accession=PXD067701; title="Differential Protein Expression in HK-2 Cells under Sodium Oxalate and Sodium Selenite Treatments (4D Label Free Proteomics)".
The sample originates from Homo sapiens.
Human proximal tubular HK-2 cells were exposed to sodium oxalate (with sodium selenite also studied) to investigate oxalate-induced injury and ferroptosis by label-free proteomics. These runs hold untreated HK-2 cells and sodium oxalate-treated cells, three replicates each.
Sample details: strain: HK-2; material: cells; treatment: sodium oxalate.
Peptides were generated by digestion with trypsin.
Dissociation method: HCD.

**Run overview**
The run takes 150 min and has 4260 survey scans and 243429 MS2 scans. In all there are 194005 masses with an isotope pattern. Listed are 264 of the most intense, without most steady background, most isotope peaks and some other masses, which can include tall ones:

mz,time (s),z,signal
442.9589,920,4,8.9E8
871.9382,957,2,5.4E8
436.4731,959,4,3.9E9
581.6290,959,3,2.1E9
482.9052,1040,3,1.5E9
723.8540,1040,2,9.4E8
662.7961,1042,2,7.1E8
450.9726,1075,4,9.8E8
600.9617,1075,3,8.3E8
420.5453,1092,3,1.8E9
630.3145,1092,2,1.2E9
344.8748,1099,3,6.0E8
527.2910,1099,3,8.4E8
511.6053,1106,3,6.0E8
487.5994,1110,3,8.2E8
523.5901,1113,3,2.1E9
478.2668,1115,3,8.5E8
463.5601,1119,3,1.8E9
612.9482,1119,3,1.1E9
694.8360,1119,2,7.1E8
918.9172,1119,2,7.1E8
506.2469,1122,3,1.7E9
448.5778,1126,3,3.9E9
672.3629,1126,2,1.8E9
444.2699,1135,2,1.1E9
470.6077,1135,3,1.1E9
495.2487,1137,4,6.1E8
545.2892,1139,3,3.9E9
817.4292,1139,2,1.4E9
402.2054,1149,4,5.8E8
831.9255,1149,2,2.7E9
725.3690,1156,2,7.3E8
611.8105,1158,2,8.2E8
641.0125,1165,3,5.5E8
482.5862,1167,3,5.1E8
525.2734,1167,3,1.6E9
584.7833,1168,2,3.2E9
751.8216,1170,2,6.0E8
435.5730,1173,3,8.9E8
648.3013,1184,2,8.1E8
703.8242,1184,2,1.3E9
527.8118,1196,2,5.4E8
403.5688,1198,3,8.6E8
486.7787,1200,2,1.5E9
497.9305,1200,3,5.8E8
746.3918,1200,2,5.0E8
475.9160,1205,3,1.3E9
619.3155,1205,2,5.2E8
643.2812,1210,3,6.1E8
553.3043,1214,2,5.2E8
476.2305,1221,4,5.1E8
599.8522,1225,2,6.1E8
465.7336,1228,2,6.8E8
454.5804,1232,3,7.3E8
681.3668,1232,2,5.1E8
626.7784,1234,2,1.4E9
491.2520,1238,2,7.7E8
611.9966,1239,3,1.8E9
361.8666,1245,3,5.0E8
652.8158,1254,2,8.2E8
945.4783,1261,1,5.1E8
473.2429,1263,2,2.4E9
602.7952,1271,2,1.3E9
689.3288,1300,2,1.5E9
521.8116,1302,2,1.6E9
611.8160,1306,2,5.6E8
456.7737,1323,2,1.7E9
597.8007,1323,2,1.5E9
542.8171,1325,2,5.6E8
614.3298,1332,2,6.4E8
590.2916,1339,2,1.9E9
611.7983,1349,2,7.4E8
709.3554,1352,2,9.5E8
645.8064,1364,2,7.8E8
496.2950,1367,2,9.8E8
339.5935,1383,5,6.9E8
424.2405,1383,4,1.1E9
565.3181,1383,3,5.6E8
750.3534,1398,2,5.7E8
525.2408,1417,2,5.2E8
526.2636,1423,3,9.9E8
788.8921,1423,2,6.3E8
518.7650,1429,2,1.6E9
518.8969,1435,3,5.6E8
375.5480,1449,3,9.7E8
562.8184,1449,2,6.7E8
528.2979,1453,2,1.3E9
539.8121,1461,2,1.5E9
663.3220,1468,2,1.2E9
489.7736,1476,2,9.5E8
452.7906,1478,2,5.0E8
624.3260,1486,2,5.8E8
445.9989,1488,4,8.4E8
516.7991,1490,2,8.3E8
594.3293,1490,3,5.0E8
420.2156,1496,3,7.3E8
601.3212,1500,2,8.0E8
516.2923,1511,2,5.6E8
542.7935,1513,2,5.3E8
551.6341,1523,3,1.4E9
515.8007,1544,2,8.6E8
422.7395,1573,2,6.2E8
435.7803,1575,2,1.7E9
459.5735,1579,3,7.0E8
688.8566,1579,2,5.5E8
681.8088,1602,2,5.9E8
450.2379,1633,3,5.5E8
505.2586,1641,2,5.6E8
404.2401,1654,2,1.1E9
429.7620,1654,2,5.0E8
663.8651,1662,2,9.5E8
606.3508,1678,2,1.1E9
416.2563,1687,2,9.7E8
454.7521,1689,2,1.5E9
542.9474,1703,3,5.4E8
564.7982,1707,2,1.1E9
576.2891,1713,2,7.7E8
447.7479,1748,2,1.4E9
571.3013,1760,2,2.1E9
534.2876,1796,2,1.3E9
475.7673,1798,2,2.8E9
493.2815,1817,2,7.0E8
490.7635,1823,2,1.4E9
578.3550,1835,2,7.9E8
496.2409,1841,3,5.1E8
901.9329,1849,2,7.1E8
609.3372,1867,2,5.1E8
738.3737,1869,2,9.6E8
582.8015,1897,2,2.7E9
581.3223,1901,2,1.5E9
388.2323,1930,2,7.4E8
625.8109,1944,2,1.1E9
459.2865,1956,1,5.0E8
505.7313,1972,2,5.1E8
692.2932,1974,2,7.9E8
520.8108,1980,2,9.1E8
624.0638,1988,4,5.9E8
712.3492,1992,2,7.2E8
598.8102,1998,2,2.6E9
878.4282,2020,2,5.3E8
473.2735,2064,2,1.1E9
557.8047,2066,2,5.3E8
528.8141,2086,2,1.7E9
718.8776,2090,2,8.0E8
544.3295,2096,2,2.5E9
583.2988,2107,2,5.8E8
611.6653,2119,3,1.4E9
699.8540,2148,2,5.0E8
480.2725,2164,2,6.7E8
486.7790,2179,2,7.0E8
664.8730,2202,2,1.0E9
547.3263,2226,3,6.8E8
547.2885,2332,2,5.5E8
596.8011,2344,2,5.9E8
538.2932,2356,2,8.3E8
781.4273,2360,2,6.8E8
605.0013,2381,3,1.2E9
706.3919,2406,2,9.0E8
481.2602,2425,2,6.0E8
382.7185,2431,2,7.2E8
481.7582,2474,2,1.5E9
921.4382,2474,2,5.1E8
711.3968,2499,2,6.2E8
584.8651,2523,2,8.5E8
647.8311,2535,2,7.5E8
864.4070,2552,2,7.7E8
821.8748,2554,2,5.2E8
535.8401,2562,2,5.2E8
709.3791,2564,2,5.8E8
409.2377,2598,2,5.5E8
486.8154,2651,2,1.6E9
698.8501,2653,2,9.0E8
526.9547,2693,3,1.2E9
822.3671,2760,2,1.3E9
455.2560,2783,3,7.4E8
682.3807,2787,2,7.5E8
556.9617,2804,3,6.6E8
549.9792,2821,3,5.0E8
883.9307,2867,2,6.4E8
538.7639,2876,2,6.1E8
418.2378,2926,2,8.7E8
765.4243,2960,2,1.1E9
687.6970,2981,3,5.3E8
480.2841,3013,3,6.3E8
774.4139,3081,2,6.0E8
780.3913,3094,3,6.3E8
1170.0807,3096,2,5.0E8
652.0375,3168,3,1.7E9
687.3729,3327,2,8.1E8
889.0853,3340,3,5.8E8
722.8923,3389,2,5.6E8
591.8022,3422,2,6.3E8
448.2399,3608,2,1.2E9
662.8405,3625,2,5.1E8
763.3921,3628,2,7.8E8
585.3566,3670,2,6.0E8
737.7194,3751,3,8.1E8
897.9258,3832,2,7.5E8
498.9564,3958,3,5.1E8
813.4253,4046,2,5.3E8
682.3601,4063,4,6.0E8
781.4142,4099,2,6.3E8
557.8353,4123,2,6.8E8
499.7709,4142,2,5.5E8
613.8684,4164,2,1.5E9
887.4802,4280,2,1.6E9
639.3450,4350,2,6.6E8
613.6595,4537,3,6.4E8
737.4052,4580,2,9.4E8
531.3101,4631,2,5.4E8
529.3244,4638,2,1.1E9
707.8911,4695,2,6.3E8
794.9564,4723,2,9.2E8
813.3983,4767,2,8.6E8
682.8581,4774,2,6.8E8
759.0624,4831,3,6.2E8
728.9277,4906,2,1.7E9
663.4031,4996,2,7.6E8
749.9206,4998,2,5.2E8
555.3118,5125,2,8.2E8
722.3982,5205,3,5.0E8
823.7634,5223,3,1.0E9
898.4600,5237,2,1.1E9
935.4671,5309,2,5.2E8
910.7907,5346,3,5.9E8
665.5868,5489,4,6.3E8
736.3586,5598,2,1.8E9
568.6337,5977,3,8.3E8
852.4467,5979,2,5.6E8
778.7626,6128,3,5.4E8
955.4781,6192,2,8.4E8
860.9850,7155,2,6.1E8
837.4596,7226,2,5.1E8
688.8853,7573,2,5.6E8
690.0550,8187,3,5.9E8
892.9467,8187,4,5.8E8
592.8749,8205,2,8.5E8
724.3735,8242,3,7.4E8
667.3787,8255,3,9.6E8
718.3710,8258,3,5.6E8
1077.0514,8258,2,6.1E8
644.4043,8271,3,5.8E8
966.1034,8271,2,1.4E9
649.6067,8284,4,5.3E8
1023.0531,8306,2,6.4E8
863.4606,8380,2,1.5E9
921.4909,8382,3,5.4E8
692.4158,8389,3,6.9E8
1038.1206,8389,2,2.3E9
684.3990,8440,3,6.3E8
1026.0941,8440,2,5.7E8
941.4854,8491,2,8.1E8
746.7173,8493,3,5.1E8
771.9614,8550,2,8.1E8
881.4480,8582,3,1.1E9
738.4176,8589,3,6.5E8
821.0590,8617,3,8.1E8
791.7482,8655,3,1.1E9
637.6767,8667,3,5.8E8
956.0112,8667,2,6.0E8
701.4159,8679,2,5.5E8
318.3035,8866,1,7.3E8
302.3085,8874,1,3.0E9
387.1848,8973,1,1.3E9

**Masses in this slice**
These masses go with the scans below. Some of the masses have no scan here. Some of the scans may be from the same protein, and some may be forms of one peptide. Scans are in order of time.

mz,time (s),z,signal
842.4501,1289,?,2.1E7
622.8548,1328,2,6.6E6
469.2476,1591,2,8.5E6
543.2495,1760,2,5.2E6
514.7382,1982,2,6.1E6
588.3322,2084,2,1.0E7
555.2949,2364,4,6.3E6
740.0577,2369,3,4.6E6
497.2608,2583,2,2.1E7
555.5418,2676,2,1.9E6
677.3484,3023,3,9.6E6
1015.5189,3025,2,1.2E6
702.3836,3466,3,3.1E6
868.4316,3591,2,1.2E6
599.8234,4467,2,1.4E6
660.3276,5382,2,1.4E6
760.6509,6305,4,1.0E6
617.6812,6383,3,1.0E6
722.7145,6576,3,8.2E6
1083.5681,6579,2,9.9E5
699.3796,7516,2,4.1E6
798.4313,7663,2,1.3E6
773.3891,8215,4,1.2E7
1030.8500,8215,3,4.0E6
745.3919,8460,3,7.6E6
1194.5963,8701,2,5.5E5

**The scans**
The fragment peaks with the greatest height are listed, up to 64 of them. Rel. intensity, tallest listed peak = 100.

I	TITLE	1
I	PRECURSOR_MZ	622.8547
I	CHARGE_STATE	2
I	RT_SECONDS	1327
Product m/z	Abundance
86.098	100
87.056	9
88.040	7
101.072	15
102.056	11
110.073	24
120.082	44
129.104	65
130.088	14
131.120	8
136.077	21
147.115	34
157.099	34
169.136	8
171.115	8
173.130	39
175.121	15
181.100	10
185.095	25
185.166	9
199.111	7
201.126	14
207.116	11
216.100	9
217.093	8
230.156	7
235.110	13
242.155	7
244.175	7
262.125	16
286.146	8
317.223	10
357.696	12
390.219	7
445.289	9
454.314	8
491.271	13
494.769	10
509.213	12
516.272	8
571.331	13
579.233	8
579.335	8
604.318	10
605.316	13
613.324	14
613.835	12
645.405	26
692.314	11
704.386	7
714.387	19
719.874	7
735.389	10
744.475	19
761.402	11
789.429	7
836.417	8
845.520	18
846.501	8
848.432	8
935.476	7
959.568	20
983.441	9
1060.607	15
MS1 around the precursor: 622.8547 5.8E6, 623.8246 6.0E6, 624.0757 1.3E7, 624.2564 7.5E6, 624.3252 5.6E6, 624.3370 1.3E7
Suggested sequence: SPTNTVTVQGLK [99%]
From: Ephrin type-B receptor 2 (EPHB2, P29323)
Peak annotations: 147.12: y1, 317.22: y3, 445.29: y4, 645.41: y6, 744.48: y7, 845.52: y8, 959.57: y9, 1060.61: y10, 579.34: y11++, 185.10: b2, 286.15: b3, 129.10: y1-H2O, 130.09: y1-NH3, 157.10: a2, 86.10: imm L/I, 87.06: imm N, 101.07: imm Q
Likely interfering peptide: KTPVKEPNSENVDISSGGGVTGWK/4 at m/z 622.33, with 390.22: y3, 491.27: y4, 704.39: y7, 761.40: y8, 935.48: y10

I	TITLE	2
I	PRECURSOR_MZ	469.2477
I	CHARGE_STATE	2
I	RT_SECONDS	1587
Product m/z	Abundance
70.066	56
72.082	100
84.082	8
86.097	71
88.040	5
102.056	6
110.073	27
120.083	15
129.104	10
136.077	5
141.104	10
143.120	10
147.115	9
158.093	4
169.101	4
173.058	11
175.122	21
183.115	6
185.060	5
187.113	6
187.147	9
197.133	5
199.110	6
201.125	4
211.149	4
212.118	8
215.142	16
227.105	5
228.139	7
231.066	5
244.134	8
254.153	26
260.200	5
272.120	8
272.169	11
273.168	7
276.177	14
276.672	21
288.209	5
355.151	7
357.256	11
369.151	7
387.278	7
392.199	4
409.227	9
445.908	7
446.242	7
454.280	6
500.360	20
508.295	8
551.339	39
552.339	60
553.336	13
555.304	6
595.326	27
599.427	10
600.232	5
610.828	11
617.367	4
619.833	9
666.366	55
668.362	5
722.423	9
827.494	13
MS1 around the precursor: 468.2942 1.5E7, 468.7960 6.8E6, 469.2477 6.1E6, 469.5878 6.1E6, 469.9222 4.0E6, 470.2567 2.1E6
Suggested sequence: DGVASVSFR [99%]
From: 17S U2 SnRNP complex component HTATSF1 (HTATSF1, O43719)
Peak annotations: 175.12: y1, 409.23: y3, 508.30: y4, 595.33: y5, 666.37: y6, 173.06: b2, 158.09: y1-NH3, 392.20: y3-NH3, 88.04: a1, 244.13: a3, 228.14: internal-GVA, 72.08: imm V, 120.08: imm F

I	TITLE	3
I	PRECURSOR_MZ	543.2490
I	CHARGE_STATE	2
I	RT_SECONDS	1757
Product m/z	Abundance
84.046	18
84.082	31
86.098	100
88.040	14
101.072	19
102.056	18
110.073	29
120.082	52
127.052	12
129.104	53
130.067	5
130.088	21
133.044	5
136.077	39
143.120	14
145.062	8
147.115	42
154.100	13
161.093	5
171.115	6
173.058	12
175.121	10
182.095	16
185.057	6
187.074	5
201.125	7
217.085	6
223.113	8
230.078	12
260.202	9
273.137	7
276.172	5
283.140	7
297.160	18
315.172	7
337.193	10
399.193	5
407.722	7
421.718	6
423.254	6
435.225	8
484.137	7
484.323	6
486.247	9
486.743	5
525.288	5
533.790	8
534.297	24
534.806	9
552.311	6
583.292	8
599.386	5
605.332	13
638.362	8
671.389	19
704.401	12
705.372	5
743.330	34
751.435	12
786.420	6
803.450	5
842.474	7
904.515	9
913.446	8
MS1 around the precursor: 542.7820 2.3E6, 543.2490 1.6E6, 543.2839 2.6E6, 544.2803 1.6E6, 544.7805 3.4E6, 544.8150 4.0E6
Suggested sequence: GDGLC(cam)C(cam)YLK [99%]
From: 17S U2 SnRNP complex component HTATSF1 (HTATSF1, O43719)
Peak annotations: 147.12: y1, 260.20: y2, 423.25: y3, 583.29: y4, 743.33: y5, 913.45: y7, 173.06: b2, 230.08: b3, 129.10: y1-H2O, 130.09: y1-NH3, 145.06: a2, 484.14: internal-C(cam)C(cam)Y, 84.08: imm K-NH3, 86.10: imm L/I, 88.04: imm D, 133.04: imm C(cam), 136.08: imm Y

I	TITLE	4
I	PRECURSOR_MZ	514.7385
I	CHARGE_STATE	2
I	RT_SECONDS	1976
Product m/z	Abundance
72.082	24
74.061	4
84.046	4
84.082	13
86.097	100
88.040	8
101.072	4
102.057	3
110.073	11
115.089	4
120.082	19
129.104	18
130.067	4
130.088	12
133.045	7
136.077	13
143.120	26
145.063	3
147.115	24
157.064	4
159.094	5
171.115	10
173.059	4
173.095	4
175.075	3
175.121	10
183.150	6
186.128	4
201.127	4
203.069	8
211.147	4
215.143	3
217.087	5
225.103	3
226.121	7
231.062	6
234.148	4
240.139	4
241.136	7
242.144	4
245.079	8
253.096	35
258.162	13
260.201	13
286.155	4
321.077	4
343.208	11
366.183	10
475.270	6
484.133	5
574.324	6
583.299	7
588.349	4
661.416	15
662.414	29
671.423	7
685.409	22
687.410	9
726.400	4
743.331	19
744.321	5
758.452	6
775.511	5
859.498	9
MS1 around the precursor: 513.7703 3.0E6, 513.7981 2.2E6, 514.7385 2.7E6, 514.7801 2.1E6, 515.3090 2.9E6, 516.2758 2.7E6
Against scan 3, the neutral mass is about 57.02 Da lighter. Shared peaks include that scan's y1, y2, y4 and y5. Shifted by that mass: scan 3's b3 to 173.06 (b2 here).
Suggested sequence: DGLC(cam)C(cam)YLK [80%]
From: 17S U2 SnRNP complex component HTATSF1 (HTATSF1, O43719), if the peptide is right
Peak annotations: 147.12: y1, 260.20: y2, 583.30: y4, 743.33: y5, 173.06: b2, 129.10: y1-H2O, 130.09: y1-NH3, 88.04: a1, 145.06: a2, 84.08: imm K-NH3, 86.10: imm L/I, 133.05: imm C(cam), 136.08: imm Y

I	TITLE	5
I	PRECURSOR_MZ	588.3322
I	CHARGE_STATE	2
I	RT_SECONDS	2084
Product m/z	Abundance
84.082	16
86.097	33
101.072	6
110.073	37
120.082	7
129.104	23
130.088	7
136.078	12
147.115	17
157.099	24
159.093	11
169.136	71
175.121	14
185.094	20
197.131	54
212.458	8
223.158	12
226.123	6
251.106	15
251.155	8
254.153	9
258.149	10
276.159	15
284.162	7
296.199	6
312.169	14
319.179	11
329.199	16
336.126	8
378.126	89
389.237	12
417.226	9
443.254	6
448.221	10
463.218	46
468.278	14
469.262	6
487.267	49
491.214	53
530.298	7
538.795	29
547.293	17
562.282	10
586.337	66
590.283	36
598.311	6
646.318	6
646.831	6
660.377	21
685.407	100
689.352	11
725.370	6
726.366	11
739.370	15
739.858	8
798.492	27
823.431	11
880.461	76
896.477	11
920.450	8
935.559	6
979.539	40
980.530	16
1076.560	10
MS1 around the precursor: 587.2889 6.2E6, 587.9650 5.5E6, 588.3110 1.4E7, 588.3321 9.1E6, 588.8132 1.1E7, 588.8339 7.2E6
Suggested sequence: VPVGYLVESGR [99%]
From: Melanotransferrin (MELTF, P08582)
Peak annotations: 175.12: y1, 319.18: y3, 448.22: y4, 547.29: y5, 660.38: y6, 823.43: y7, 880.46: y8, 979.54: y9, 1076.56: y10, 538.80: y10++, 197.13: b2, 296.20: b3, 169.14: a2, 254.15: internal-PVG, 86.10: imm L/I, 136.08: imm Y

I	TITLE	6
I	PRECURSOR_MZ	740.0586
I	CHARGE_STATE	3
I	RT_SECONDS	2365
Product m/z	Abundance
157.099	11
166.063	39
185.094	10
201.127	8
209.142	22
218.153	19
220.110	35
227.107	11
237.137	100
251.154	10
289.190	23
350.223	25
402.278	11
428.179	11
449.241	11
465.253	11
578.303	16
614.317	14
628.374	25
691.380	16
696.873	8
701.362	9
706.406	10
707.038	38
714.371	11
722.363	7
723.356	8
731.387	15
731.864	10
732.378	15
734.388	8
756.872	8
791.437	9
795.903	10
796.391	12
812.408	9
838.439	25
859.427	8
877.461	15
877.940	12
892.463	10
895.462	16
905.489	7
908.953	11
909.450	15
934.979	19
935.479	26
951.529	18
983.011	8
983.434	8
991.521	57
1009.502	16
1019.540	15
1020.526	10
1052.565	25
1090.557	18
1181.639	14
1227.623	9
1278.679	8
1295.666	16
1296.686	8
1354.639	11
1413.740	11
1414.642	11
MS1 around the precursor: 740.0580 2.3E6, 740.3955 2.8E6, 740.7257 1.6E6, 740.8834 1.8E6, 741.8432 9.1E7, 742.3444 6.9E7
Suggested sequence: VHLDIQVGEHANNYPEIAAK [99%]
From: Transmembrane emp24 domain-containing protein 4 (TMED4, Q7Z7H5)
Peak annotations: 218.15: y2, 289.19: y3, 402.28: y4, 628.37: y6, 791.44: y7, 905.49: y8, 1019.54: y9, 1090.56: y10, 1227.62: y11, 614.32: y11++, 877.46: y16++, 934.98: y17++, 237.14: b2, 350.22: b3, 465.25: b4, 706.41: b6, 991.52: b9, 714.37: b13++, 795.90: b14++, 908.95: b16++, 201.13: y2-NH3, 812.41: y15-NH3++, 983.01: y18-NH3++, 1295.67: b12-H2O, 209.14: a2, 734.39: p-NH3+++, 909.45: b16++ iso1, 935.48: y17++ iso1

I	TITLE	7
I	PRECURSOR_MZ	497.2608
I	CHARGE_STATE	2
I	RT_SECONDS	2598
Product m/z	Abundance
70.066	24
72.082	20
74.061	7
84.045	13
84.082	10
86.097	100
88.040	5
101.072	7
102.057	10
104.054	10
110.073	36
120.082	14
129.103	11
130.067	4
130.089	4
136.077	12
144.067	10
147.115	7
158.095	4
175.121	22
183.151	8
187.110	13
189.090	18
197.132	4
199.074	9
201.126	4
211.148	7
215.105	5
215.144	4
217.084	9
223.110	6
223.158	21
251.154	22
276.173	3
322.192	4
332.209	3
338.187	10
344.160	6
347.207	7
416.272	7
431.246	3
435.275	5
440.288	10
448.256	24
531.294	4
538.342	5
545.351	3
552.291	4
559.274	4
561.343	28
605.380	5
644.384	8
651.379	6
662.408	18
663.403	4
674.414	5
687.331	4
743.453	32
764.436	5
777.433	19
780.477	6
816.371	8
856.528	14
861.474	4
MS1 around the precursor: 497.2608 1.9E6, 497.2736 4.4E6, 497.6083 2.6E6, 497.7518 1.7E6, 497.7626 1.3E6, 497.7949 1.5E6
Suggested sequence: DTDGGLIFR [99%]
From: Melanotransferrin (MELTF, P08582)
Peak annotations: 175.12: y1, 322.19: y2, 435.28: y3, 605.38: y5, 662.41: y6, 777.43: y7, 217.08: b2, 158.10: y1-NH3, 199.07: b2-H2O, 88.04: a1, 189.09: a2, 74.06: imm T, 86.10: imm L/I, 120.08: imm F

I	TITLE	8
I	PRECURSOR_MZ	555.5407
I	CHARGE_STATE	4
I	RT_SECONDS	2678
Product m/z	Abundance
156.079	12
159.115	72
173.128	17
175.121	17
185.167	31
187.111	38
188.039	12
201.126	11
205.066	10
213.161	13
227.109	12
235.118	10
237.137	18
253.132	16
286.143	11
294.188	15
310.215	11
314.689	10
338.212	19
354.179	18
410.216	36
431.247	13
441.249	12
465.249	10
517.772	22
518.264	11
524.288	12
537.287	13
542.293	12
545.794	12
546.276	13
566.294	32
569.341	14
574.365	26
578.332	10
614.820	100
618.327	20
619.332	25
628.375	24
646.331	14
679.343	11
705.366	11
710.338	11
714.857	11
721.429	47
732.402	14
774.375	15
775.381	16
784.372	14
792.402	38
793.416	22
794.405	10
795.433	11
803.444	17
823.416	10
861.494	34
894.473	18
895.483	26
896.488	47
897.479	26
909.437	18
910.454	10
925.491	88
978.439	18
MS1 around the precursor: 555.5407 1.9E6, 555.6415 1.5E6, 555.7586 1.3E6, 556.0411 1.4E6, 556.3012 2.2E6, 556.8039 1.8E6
Suggested sequence: VHLDIQVGEHAN(deam)NYPEIAAK [30%]; VHLDIQVGEHANN(deam)YPEIAAK [20%]
Localization is not certain.
From: Transmembrane emp24 domain-containing protein 4 (TMED4, Q7Z7H5), if the peptide is right
Peak annotations, taking the likeliest candidate: 628.38: y6, 314.69: y6++, 546.28: y10++, 237.14: b2, 465.25: b4, 578.33: b5, 714.86: b13++, 909.44: b16++, 201.13: y2-NH3

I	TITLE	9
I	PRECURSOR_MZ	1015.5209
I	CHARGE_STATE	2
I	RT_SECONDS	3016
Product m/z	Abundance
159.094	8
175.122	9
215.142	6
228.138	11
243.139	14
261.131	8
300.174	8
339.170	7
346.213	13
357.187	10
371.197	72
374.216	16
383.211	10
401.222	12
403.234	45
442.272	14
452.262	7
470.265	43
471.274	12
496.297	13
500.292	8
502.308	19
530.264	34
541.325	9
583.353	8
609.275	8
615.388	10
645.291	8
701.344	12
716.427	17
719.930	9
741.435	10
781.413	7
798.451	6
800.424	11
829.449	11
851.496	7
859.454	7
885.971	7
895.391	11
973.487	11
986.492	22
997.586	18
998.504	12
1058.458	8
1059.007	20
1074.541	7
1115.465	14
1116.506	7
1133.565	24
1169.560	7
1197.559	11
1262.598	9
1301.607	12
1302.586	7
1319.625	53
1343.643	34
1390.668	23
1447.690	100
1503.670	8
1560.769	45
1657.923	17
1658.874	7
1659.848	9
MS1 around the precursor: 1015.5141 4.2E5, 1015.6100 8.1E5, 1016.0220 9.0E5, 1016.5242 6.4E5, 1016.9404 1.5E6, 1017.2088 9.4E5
Suggested sequence: IEQVIGAGEFGEVC(cam)SGHLK [99%]
From: Ephrin type-B receptor 2 (EPHB2, P29323)
Peak annotations: 541.33: y5, 701.34: y6, 800.42: y7, 986.49: y9, 1133.57: y10, 1262.60: y11, 1319.63: y12, 1390.67: y13, 1447.69: y14, 1560.77: y15, 1659.85: y16, 243.14: b2, 371.20: b3, 470.27: b4, 583.35: b5, 1116.51: y10-NH3, 1301.61: y12-H2O, 1302.59: y12-NH3, 452.26: b4-H2O, 215.14: a2, 442.27: a4, 228.14: internal-QV

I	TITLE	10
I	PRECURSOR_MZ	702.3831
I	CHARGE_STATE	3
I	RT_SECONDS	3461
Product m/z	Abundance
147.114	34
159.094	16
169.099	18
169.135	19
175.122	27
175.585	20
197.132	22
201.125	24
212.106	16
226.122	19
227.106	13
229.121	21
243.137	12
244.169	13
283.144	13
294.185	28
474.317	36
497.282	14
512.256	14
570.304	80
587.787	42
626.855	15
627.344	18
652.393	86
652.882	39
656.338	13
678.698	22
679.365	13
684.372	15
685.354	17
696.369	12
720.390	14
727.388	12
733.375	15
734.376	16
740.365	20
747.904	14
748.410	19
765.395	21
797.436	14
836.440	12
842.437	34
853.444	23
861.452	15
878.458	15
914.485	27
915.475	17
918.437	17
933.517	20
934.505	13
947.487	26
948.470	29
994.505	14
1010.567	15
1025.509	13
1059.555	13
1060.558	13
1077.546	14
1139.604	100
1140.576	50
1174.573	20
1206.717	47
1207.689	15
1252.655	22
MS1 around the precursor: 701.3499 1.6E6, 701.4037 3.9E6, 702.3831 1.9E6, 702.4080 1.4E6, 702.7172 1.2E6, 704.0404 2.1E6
Suggested sequence: APNTQVEILPQGHESPIFK [99%]
From: Macrophage-capping protein (CAPG, P40121)
Peak annotations: 147.11: y1, 294.19: y2, 720.39: y6, 914.49: y8, 1139.60: y10, 570.30: y10++, 1252.66: y11, 626.86: y11++, 747.90: y13++, 797.44: y14++, 861.45: y15++, 678.70: y18+++, 169.10: b2, 283.14: b3, 512.26: b5, 740.37: b7, 853.44: b8, 1025.51: y9-NH3, 684.37: b13-H2O++, 696.37: p-H2O+++, 748.41: y13++ iso1

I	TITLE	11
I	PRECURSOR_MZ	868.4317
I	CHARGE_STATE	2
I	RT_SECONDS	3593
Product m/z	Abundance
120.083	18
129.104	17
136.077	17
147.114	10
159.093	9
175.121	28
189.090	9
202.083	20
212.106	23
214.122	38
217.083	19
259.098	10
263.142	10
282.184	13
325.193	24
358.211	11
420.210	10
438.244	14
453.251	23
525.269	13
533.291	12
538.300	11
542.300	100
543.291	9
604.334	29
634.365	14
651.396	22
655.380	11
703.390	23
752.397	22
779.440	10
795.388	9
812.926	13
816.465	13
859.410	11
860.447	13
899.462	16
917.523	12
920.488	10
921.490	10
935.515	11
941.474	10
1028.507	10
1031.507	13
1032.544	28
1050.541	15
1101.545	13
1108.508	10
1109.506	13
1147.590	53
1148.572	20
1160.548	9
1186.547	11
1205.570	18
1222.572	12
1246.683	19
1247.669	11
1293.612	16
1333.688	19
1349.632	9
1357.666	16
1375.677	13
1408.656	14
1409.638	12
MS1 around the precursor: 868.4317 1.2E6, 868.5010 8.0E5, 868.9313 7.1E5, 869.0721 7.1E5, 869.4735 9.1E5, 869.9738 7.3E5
Suggested sequence: SNSNSVDDTIVALNMR [99%]
From: Nuclear pore complex protein Nup98-Nup96 (NUP98, P52948)
Peak annotations: 175.12: y1, 420.21: y3, 533.29: y4, 604.33: y5, 703.39: y6, 816.47: y7, 917.52: y8, 1032.54: y9, 1147.59: y10, 1333.69: y12, 202.08: b2, 1186.55: b12-NH3, 859.41: p-H2O++

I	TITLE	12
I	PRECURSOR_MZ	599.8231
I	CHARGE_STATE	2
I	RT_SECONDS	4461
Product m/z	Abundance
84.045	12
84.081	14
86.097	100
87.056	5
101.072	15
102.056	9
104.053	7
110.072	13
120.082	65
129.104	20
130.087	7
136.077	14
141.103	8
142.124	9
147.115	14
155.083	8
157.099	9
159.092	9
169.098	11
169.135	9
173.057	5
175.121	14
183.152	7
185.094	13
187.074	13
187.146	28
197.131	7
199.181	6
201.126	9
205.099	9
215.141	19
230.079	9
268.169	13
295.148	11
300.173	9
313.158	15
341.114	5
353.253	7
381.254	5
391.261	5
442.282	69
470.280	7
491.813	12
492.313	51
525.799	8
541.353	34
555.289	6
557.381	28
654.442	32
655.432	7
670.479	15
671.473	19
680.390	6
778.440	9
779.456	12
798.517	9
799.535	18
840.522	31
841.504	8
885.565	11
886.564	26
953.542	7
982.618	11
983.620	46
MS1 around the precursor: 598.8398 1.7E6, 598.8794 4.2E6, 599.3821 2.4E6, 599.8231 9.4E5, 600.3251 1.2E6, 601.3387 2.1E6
Suggested sequence: GDGEWLVPIGR [99%]
From: Ephrin type-B receptor 2 (EPHB2, P29323)
Peak annotations: 175.12: y1, 442.28: y4, 541.35: y5, 654.44: y6, 840.52: y7, 173.06: b2, 230.08: b3, 341.11: b4-H2O, 268.17: internal-PIG, 84.05: imm E-H2O, 86.10: imm L/I, 102.06: imm E, 159.09: imm W

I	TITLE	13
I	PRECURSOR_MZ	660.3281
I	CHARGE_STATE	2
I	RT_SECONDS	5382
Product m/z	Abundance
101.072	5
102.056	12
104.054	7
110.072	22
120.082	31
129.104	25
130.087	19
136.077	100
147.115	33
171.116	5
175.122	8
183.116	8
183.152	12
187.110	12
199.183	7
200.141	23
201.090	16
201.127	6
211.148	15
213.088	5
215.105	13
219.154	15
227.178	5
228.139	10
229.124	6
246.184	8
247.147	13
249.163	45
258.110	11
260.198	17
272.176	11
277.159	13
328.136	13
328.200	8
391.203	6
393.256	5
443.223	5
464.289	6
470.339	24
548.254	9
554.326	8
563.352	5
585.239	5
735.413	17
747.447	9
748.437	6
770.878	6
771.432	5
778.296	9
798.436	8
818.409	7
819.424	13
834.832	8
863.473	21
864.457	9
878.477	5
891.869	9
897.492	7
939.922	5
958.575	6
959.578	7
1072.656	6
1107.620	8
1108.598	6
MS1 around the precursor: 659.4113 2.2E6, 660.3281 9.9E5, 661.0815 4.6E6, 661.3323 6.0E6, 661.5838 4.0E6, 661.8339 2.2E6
Suggested sequence: C(pyrocam)LAEGAGDVAFVK [70%]
From: Melanotransferrin (MELTF, P08582), if the peptide is right
Peak annotations: 147.12: y1, 246.18: y2, 393.26: y3, 464.29: y4, 563.35: y5, 735.41: y7, 863.47: y9, 328.14: b3, 585.24: b6, 129.10: y1-H2O, 130.09: y1-NH3, 258.11: internal-AEG, 102.06: imm E, 120.08: imm F

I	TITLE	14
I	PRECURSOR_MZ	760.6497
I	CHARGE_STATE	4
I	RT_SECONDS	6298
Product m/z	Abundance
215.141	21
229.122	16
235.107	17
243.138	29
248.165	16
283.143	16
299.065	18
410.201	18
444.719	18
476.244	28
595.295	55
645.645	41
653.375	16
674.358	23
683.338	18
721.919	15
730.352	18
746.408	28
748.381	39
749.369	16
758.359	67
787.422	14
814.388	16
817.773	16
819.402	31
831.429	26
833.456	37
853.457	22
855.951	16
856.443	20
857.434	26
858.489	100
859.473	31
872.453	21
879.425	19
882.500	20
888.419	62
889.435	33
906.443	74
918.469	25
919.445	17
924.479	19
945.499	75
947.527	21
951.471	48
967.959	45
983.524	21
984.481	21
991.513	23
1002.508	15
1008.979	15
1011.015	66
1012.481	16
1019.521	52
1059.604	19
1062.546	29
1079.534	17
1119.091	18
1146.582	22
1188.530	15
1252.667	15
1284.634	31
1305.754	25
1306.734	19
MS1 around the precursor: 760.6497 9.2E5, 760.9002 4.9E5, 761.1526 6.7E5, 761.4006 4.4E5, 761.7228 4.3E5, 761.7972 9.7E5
Suggested sequence: RDFLSEASIMGQFDHPNVIHLEGVVTK [90%]
From: Ephrin type-B receptor 2 (EPHB2, P29323)
Peak annotations: 248.17: y2, 882.50: y8, 1305.75: y12, 653.38: y12++, 721.92: y13++, 945.50: y17++, 1011.02: y18++, 674.36: y18+++, 1146.58: y21++, 819.40: b7, 410.20: b7++, 906.44: b8, 1019.52: b9, 1079.53: b19++, 215.14: y4-NH3++, 730.35: b6-H2O, 888.42: b8-H2O, 444.72: b8-H2O++, 1002.51: b9-NH3, 595.30: b11-H2O++

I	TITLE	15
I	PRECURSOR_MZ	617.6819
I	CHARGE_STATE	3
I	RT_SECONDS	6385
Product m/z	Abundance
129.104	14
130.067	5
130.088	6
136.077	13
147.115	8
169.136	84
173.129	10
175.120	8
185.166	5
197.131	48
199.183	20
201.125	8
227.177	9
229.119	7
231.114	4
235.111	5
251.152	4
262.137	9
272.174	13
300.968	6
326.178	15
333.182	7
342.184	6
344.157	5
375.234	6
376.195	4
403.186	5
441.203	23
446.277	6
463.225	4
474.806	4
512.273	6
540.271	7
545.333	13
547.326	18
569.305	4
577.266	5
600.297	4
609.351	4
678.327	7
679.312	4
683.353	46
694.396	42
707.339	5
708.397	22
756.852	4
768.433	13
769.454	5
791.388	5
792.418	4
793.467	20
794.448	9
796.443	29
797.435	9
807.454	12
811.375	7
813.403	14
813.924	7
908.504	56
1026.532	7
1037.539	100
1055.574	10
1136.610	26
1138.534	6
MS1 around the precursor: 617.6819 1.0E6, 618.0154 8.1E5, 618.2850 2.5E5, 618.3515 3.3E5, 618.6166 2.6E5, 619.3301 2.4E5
Suggested sequence: VRPDTNIFTVYGLLDK [99%]
From: Melanotransferrin (MELTF, P08582)
Peak annotations: 147.12: y1, 262.14: y2, 545.33: y5, 708.40: y6, 807.45: y7, 908.50: y8, 1055.57: y9, 569.31: b5, 683.35: b6, 342.18: b6++, 796.44: b7, 129.10: y1-H2O, 130.09: y1-NH3, 1026.53: b9-H2O, 136.08: imm Y

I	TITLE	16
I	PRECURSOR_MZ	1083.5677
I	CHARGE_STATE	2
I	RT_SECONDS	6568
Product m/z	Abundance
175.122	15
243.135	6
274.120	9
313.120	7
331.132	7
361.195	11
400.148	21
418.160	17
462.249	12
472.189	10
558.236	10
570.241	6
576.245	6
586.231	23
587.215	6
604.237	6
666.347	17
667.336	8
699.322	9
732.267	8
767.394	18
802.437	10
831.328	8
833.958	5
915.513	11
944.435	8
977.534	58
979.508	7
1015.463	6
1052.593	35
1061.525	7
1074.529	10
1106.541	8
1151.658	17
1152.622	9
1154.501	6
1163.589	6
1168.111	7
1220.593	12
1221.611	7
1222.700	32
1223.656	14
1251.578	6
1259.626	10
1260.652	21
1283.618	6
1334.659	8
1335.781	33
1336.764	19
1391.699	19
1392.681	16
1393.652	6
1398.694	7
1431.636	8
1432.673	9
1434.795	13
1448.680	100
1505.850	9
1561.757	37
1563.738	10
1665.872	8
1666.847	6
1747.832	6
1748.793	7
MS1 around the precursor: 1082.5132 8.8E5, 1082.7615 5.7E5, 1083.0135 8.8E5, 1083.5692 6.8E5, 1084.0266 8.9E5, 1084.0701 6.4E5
Suggested sequence: DEQGAC(cam)AVLAVHLNTLLGER [90%]
From: Macrophage-capping protein (CAPG, P40121)
Peak annotations: 175.12: y1, 802.44: y7, 915.51: y8, 1052.59: y9, 1151.66: y10, 1222.70: y11, 1335.78: y12, 1505.85: y14, 732.27: b7, 831.33: b8, 1015.46: b10, 1251.58: b12, 1561.76: b15-H2O, 1074.53: p-H2O++

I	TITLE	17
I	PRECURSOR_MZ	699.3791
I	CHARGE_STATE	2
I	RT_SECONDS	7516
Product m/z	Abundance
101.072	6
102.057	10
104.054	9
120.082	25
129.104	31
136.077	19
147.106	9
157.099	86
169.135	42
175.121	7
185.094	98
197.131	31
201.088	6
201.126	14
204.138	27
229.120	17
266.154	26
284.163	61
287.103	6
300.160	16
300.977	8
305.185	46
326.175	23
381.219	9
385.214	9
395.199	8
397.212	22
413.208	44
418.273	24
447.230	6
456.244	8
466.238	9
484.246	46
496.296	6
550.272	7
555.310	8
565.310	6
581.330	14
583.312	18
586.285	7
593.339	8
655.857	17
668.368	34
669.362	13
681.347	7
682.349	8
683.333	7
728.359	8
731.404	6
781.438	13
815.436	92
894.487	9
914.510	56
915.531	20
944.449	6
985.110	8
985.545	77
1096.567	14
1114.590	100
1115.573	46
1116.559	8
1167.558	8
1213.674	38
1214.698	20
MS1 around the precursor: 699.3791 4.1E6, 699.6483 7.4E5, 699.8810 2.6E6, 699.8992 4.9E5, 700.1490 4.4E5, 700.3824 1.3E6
Suggested sequence: SPVEAVFSYLTGK [99%]
From: Nuclear pore complex protein Nup98-Nup96 (NUP98, P52948)
Peak annotations: 204.14: y2, 305.19: y3, 418.27: y4, 581.33: y5, 668.37: y6, 815.44: y7, 914.51: y8, 985.55: y9, 1114.59: y10, 1213.67: y11, 655.86: y12++, 185.09: b2, 284.16: b3, 413.21: b4, 484.25: b5, 583.31: b6, 129.10: y1-H2O, 326.18: y6-NH3++, 1096.57: y10-H2O, 266.15: b3-H2O, 395.20: b4-H2O, 466.24: b5-H2O, 565.31: b6-H2O, 157.10: a2, 385.21: a4, 169.14: internal-PV-CO, 197.13: internal-PV, 201.09: internal-EA, 201.13: internal-VE-CO, 229.12: internal-VE, 300.16: internal-VEA, 397.21: internal-PVEA, 447.23: internal-EAVF, 102.06: imm E, 120.08: imm F, 136.08: imm Y

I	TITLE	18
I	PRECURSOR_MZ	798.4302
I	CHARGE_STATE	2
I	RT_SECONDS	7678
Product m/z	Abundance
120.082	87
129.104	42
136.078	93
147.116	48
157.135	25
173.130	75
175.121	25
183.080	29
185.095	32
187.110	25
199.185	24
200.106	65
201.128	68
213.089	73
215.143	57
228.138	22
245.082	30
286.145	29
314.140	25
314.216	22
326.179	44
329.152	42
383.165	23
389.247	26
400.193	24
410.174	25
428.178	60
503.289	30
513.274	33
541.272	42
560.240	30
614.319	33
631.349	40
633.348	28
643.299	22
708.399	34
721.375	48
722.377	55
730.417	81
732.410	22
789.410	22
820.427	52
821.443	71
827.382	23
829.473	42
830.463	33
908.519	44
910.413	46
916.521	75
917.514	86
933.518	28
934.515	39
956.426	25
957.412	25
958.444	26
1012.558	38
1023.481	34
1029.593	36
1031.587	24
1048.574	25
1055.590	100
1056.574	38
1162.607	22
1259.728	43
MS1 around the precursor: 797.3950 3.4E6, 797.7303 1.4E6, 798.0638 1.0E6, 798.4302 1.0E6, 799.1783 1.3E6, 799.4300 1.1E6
Compared with scan 15, this peptide measures about 255.18 Da lighter. Recurring here: that scan's y1, y6, y8 and y9. Moved by the same mass: that scan's b6 to 428.18 (b4 here), b7 to 541.27 (b5 here).
Suggested sequence: PDTNIFTVYGLLDK [99%]
From: Melanotransferrin (MELTF, P08582)
Peak annotations: 147.12: y1, 708.40: y6, 908.52: y8, 1055.59: y9, 213.09: b2, 314.14: b3, 428.18: b4, 541.27: b5, 129.10: y1-H2O, 633.35: y11-NH3++, 410.17: b4-H2O, 185.10: a2, 286.15: a3, 513.27: a5, 789.41: p-H2O++, 120.08: imm F, 136.08: imm Y

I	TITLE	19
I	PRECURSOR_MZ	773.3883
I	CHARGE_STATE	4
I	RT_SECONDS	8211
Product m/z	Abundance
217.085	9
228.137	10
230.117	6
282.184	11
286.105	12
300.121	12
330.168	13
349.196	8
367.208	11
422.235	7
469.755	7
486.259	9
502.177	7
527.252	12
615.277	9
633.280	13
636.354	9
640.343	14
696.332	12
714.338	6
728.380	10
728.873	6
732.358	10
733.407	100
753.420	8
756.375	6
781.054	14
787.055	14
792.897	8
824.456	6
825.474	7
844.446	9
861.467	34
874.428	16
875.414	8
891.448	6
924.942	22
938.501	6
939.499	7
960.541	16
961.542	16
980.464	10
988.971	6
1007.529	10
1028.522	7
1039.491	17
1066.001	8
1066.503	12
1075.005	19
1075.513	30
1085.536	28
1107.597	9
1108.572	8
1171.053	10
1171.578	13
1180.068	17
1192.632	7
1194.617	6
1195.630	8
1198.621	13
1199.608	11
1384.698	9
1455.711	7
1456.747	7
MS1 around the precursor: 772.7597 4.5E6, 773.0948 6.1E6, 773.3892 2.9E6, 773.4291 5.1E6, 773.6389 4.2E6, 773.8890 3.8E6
Suggested sequence: DSTSELVPIATQTYEAWLGHEYLHAMK [99%]
From: Melanotransferrin (MELTF, P08582)
Peak annotations: 349.20: y3, 486.26: y4, 891.45: y7, 1028.52: y8, 1085.54: y9, 1198.62: y10, 1384.70: y11, 1455.71: y12, 728.38: y12++, 792.90: y13++, 874.43: y14++, 924.94: y15++, 988.97: y16++, 1039.49: y17++, 1075.01: y18++, 1180.07: y20++, 787.06: y20+++, 633.28: b6, 732.36: b7, 980.46: y16-NH3++, 1066.00: y18-H2O++, 1066.50: y18-NH3++, 1171.05: y20-H2O++, 1171.58: y20-NH3++, 286.11: b3-H2O, 502.18: b5-H2O, 615.28: b6-H2O, 714.34: b7-H2O, 282.18: internal-PIA, 330.17: internal-SEL, 1075.51: y18++ iso1

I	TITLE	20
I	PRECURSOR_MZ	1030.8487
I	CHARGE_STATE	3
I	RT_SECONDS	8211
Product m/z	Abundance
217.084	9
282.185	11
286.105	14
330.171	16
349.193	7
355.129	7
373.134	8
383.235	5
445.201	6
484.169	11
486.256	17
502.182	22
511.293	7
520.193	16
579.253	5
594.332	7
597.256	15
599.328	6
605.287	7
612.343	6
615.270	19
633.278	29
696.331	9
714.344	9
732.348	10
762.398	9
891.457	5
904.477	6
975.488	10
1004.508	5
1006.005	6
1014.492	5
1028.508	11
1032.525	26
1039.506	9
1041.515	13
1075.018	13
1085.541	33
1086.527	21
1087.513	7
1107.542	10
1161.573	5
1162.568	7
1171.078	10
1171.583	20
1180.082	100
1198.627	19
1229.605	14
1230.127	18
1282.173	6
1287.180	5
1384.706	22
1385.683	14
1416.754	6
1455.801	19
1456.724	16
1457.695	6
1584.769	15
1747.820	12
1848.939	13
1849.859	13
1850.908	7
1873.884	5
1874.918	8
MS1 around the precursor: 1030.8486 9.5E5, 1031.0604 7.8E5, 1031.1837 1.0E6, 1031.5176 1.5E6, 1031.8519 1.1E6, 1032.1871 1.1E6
Same neutral mass as scan 19, at another charge and at about the same time. The peaks in common include that scan's y7, y8, y9, y10, y11, y17++, y18++ and y20++.
Suggested sequence: DSTSELVPIATQTYEAWLGHEYLHAMK [99%]
From: Melanotransferrin (MELTF, P08582)
Peak annotations: 349.19: y3, 486.26: y4, 599.33: y5, 762.40: y6, 891.46: y7, 1028.51: y8, 1085.54: y9, 1198.63: y10, 1384.71: y11, 1584.77: y13, 1747.82: y14, 1039.51: y17++, 1075.02: y18++, 1180.08: y20++, 1229.61: y21++, 520.19: b5, 633.28: b6, 732.35: b7, 1171.08: y20-H2O++, 1171.58: y20-NH3++, 1385.68: y24-NH3++, 286.11: b3-H2O, 373.13: b4-H2O, 502.18: b5-H2O, 615.27: b6-H2O, 714.34: b7-H2O, 1874.92: b17-H2O, 605.29: a6, 217.08: internal-SE, 282.19: internal-PIA, 330.17: internal-SEL, 383.24: internal-PIAT, 511.29: internal-PIATQ, 612.34: internal-PIATQT

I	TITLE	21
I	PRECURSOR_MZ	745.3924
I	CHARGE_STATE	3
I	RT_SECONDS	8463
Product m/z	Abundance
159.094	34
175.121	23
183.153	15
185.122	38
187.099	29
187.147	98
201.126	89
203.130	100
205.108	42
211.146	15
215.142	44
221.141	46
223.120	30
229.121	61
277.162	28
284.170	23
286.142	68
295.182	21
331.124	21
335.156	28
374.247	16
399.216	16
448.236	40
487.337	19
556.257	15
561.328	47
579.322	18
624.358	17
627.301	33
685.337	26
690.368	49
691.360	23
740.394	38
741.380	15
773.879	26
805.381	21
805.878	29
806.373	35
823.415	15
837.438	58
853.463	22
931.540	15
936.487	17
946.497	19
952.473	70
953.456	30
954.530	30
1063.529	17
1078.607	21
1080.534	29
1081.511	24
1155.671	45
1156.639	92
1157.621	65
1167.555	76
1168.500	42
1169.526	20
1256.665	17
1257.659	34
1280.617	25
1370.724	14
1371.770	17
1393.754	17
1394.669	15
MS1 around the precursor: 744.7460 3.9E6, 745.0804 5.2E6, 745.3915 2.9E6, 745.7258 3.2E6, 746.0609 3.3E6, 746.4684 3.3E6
Suggested sequence: TLPSWGQALLSQDFELLC(cam)R [99%]
From: Melanotransferrin (MELTF, P08582)
Peak annotations: 175.12: y1, 335.16: y2, 448.24: y3, 561.33: y4, 690.37: y5, 837.44: y6, 952.47: y7, 1080.53: y8, 1167.56: y9, 1280.62: y10, 1393.75: y11, 215.14: b2, 399.22: b4, 954.53: b9, 953.46: y16-NH3++, 823.42: b8-H2O, 936.49: b9-H2O, 187.15: a2, 556.26: internal-PSWGQ, 159.09: imm W

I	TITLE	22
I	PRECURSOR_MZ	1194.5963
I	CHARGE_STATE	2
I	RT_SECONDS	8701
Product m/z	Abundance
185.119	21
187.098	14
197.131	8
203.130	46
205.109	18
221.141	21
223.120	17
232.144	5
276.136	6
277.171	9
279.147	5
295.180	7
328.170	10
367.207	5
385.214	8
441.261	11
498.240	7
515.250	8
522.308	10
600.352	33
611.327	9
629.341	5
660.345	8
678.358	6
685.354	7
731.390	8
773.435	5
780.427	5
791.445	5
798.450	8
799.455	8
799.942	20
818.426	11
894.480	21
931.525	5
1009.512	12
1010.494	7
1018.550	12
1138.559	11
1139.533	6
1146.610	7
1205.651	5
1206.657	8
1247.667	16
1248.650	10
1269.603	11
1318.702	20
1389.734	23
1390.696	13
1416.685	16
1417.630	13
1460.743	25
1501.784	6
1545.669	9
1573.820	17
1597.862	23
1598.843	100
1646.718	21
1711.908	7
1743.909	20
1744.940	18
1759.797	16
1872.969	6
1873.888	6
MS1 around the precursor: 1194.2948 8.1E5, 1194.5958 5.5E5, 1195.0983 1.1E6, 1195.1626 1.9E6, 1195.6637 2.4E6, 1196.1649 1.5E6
Suggested sequence: STPVMIITEFMEN(deam)GSLDSFLR [90%]
From: Ephrin type-B receptor 2 (EPHB2, P29323)
Peak annotations: 522.31: y4, 894.48: y8, 1009.51: y9, 1138.56: y10, 1269.60: y11, 1416.69: y12, 1545.67: y13, 1646.72: y14, 1759.80: y15, 385.21: b4, 629.34: b6, 367.21: b4-H2O, 498.24: b5-H2O, 611.33: b6-H2O

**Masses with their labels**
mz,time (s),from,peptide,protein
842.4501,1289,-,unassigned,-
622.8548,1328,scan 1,SPTNTVTVQGLK,EPHB2
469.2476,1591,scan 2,DGVASVSFR,HTATSF1
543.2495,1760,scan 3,GDGLC(cam)C(cam)YLK,HTATSF1
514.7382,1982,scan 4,DGLC(cam)C(cam)YLK (uncertain),"HTATSF1, if the peptide is right"
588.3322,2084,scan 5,VPVGYLVESGR,MELTF
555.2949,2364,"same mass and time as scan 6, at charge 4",VHLDIQVGEHANNYPEIAAK,TMED4
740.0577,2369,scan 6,VHLDIQVGEHANNYPEIAAK,TMED4
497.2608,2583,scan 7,DTDGGLIFR,MELTF
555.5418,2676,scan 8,VHLDIQVGEHAN(deam)NYPEIAAK (only a guess),"TMED4, if the peptide is right"
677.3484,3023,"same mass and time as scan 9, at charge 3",IEQVIGAGEFGEVC(cam)SGHLK,EPHB2
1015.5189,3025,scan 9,IEQVIGAGEFGEVC(cam)SGHLK,EPHB2
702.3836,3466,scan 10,APNTQVEILPQGHESPIFK,CAPG
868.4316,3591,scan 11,SNSNSVDDTIVALNMR,NUP98
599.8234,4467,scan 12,GDGEWLVPIGR,EPHB2
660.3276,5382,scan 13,C(pyrocam)LAEGAGDVAFVK (uncertain),"MELTF, if the peptide is right"
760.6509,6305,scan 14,RDFLSEASIMGQFDHPNVIHLEGVVTK,EPHB2
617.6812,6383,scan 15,VRPDTNIFTVYGLLDK,MELTF
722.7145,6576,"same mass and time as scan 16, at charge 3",DEQGAC(cam)AVLAVHLNTLLGER,CAPG
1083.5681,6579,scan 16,DEQGAC(cam)AVLAVHLNTLLGER,CAPG
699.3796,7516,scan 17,SPVEAVFSYLTGK,NUP98
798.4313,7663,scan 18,PDTNIFTVYGLLDK,MELTF
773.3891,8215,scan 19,DSTSELVPIATQTYEAWLGHEYLHAMK,MELTF
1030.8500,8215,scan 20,DSTSELVPIATQTYEAWLGHEYLHAMK,MELTF
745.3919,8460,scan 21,TLPSWGQALLSQDFELLC(cam)R,MELTF
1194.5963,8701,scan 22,STPVMIITEFMEN(deam)GSLDSFLR,EPHB2

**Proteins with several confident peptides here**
- Scans 1, 9, 12, 14 and 22: 5 peptides of Ephrin type-B receptor 2 (EPHB2, P29323). These scans cover residues 243-253, 488-499, 623-641 and 665-712 of its 1055 residues.
- Scans 2 and 3: 2 peptides of 17S U2 SnRNP complex component HTATSF1 (HTATSF1, O43719). These scans cover residues 182-190 and 312-320 of its 755 residues. Scan 4 may belong here too.
- Scans 5, 7, 15, 18, 19, 20 and 21: 6 peptides of Melanotransferrin (MELTF, P08582). These scans cover residues 142-152, 240-258, 286-294, 327-353 and 629-644 of its 738 residues. Scan 13 may belong here too.
- Scans 10 and 16: 2 peptides of Macrophage-capping protein (CAPG, P40121). These scans cover residues 72-91 and 323-341 of its 348 residues.
- Scans 11 and 17: 2 peptides of Nuclear pore complex protein Nup98-Nup96 (NUP98, P52948). These scans cover residues 679-694 and 1329-1341 of its 1817 residues.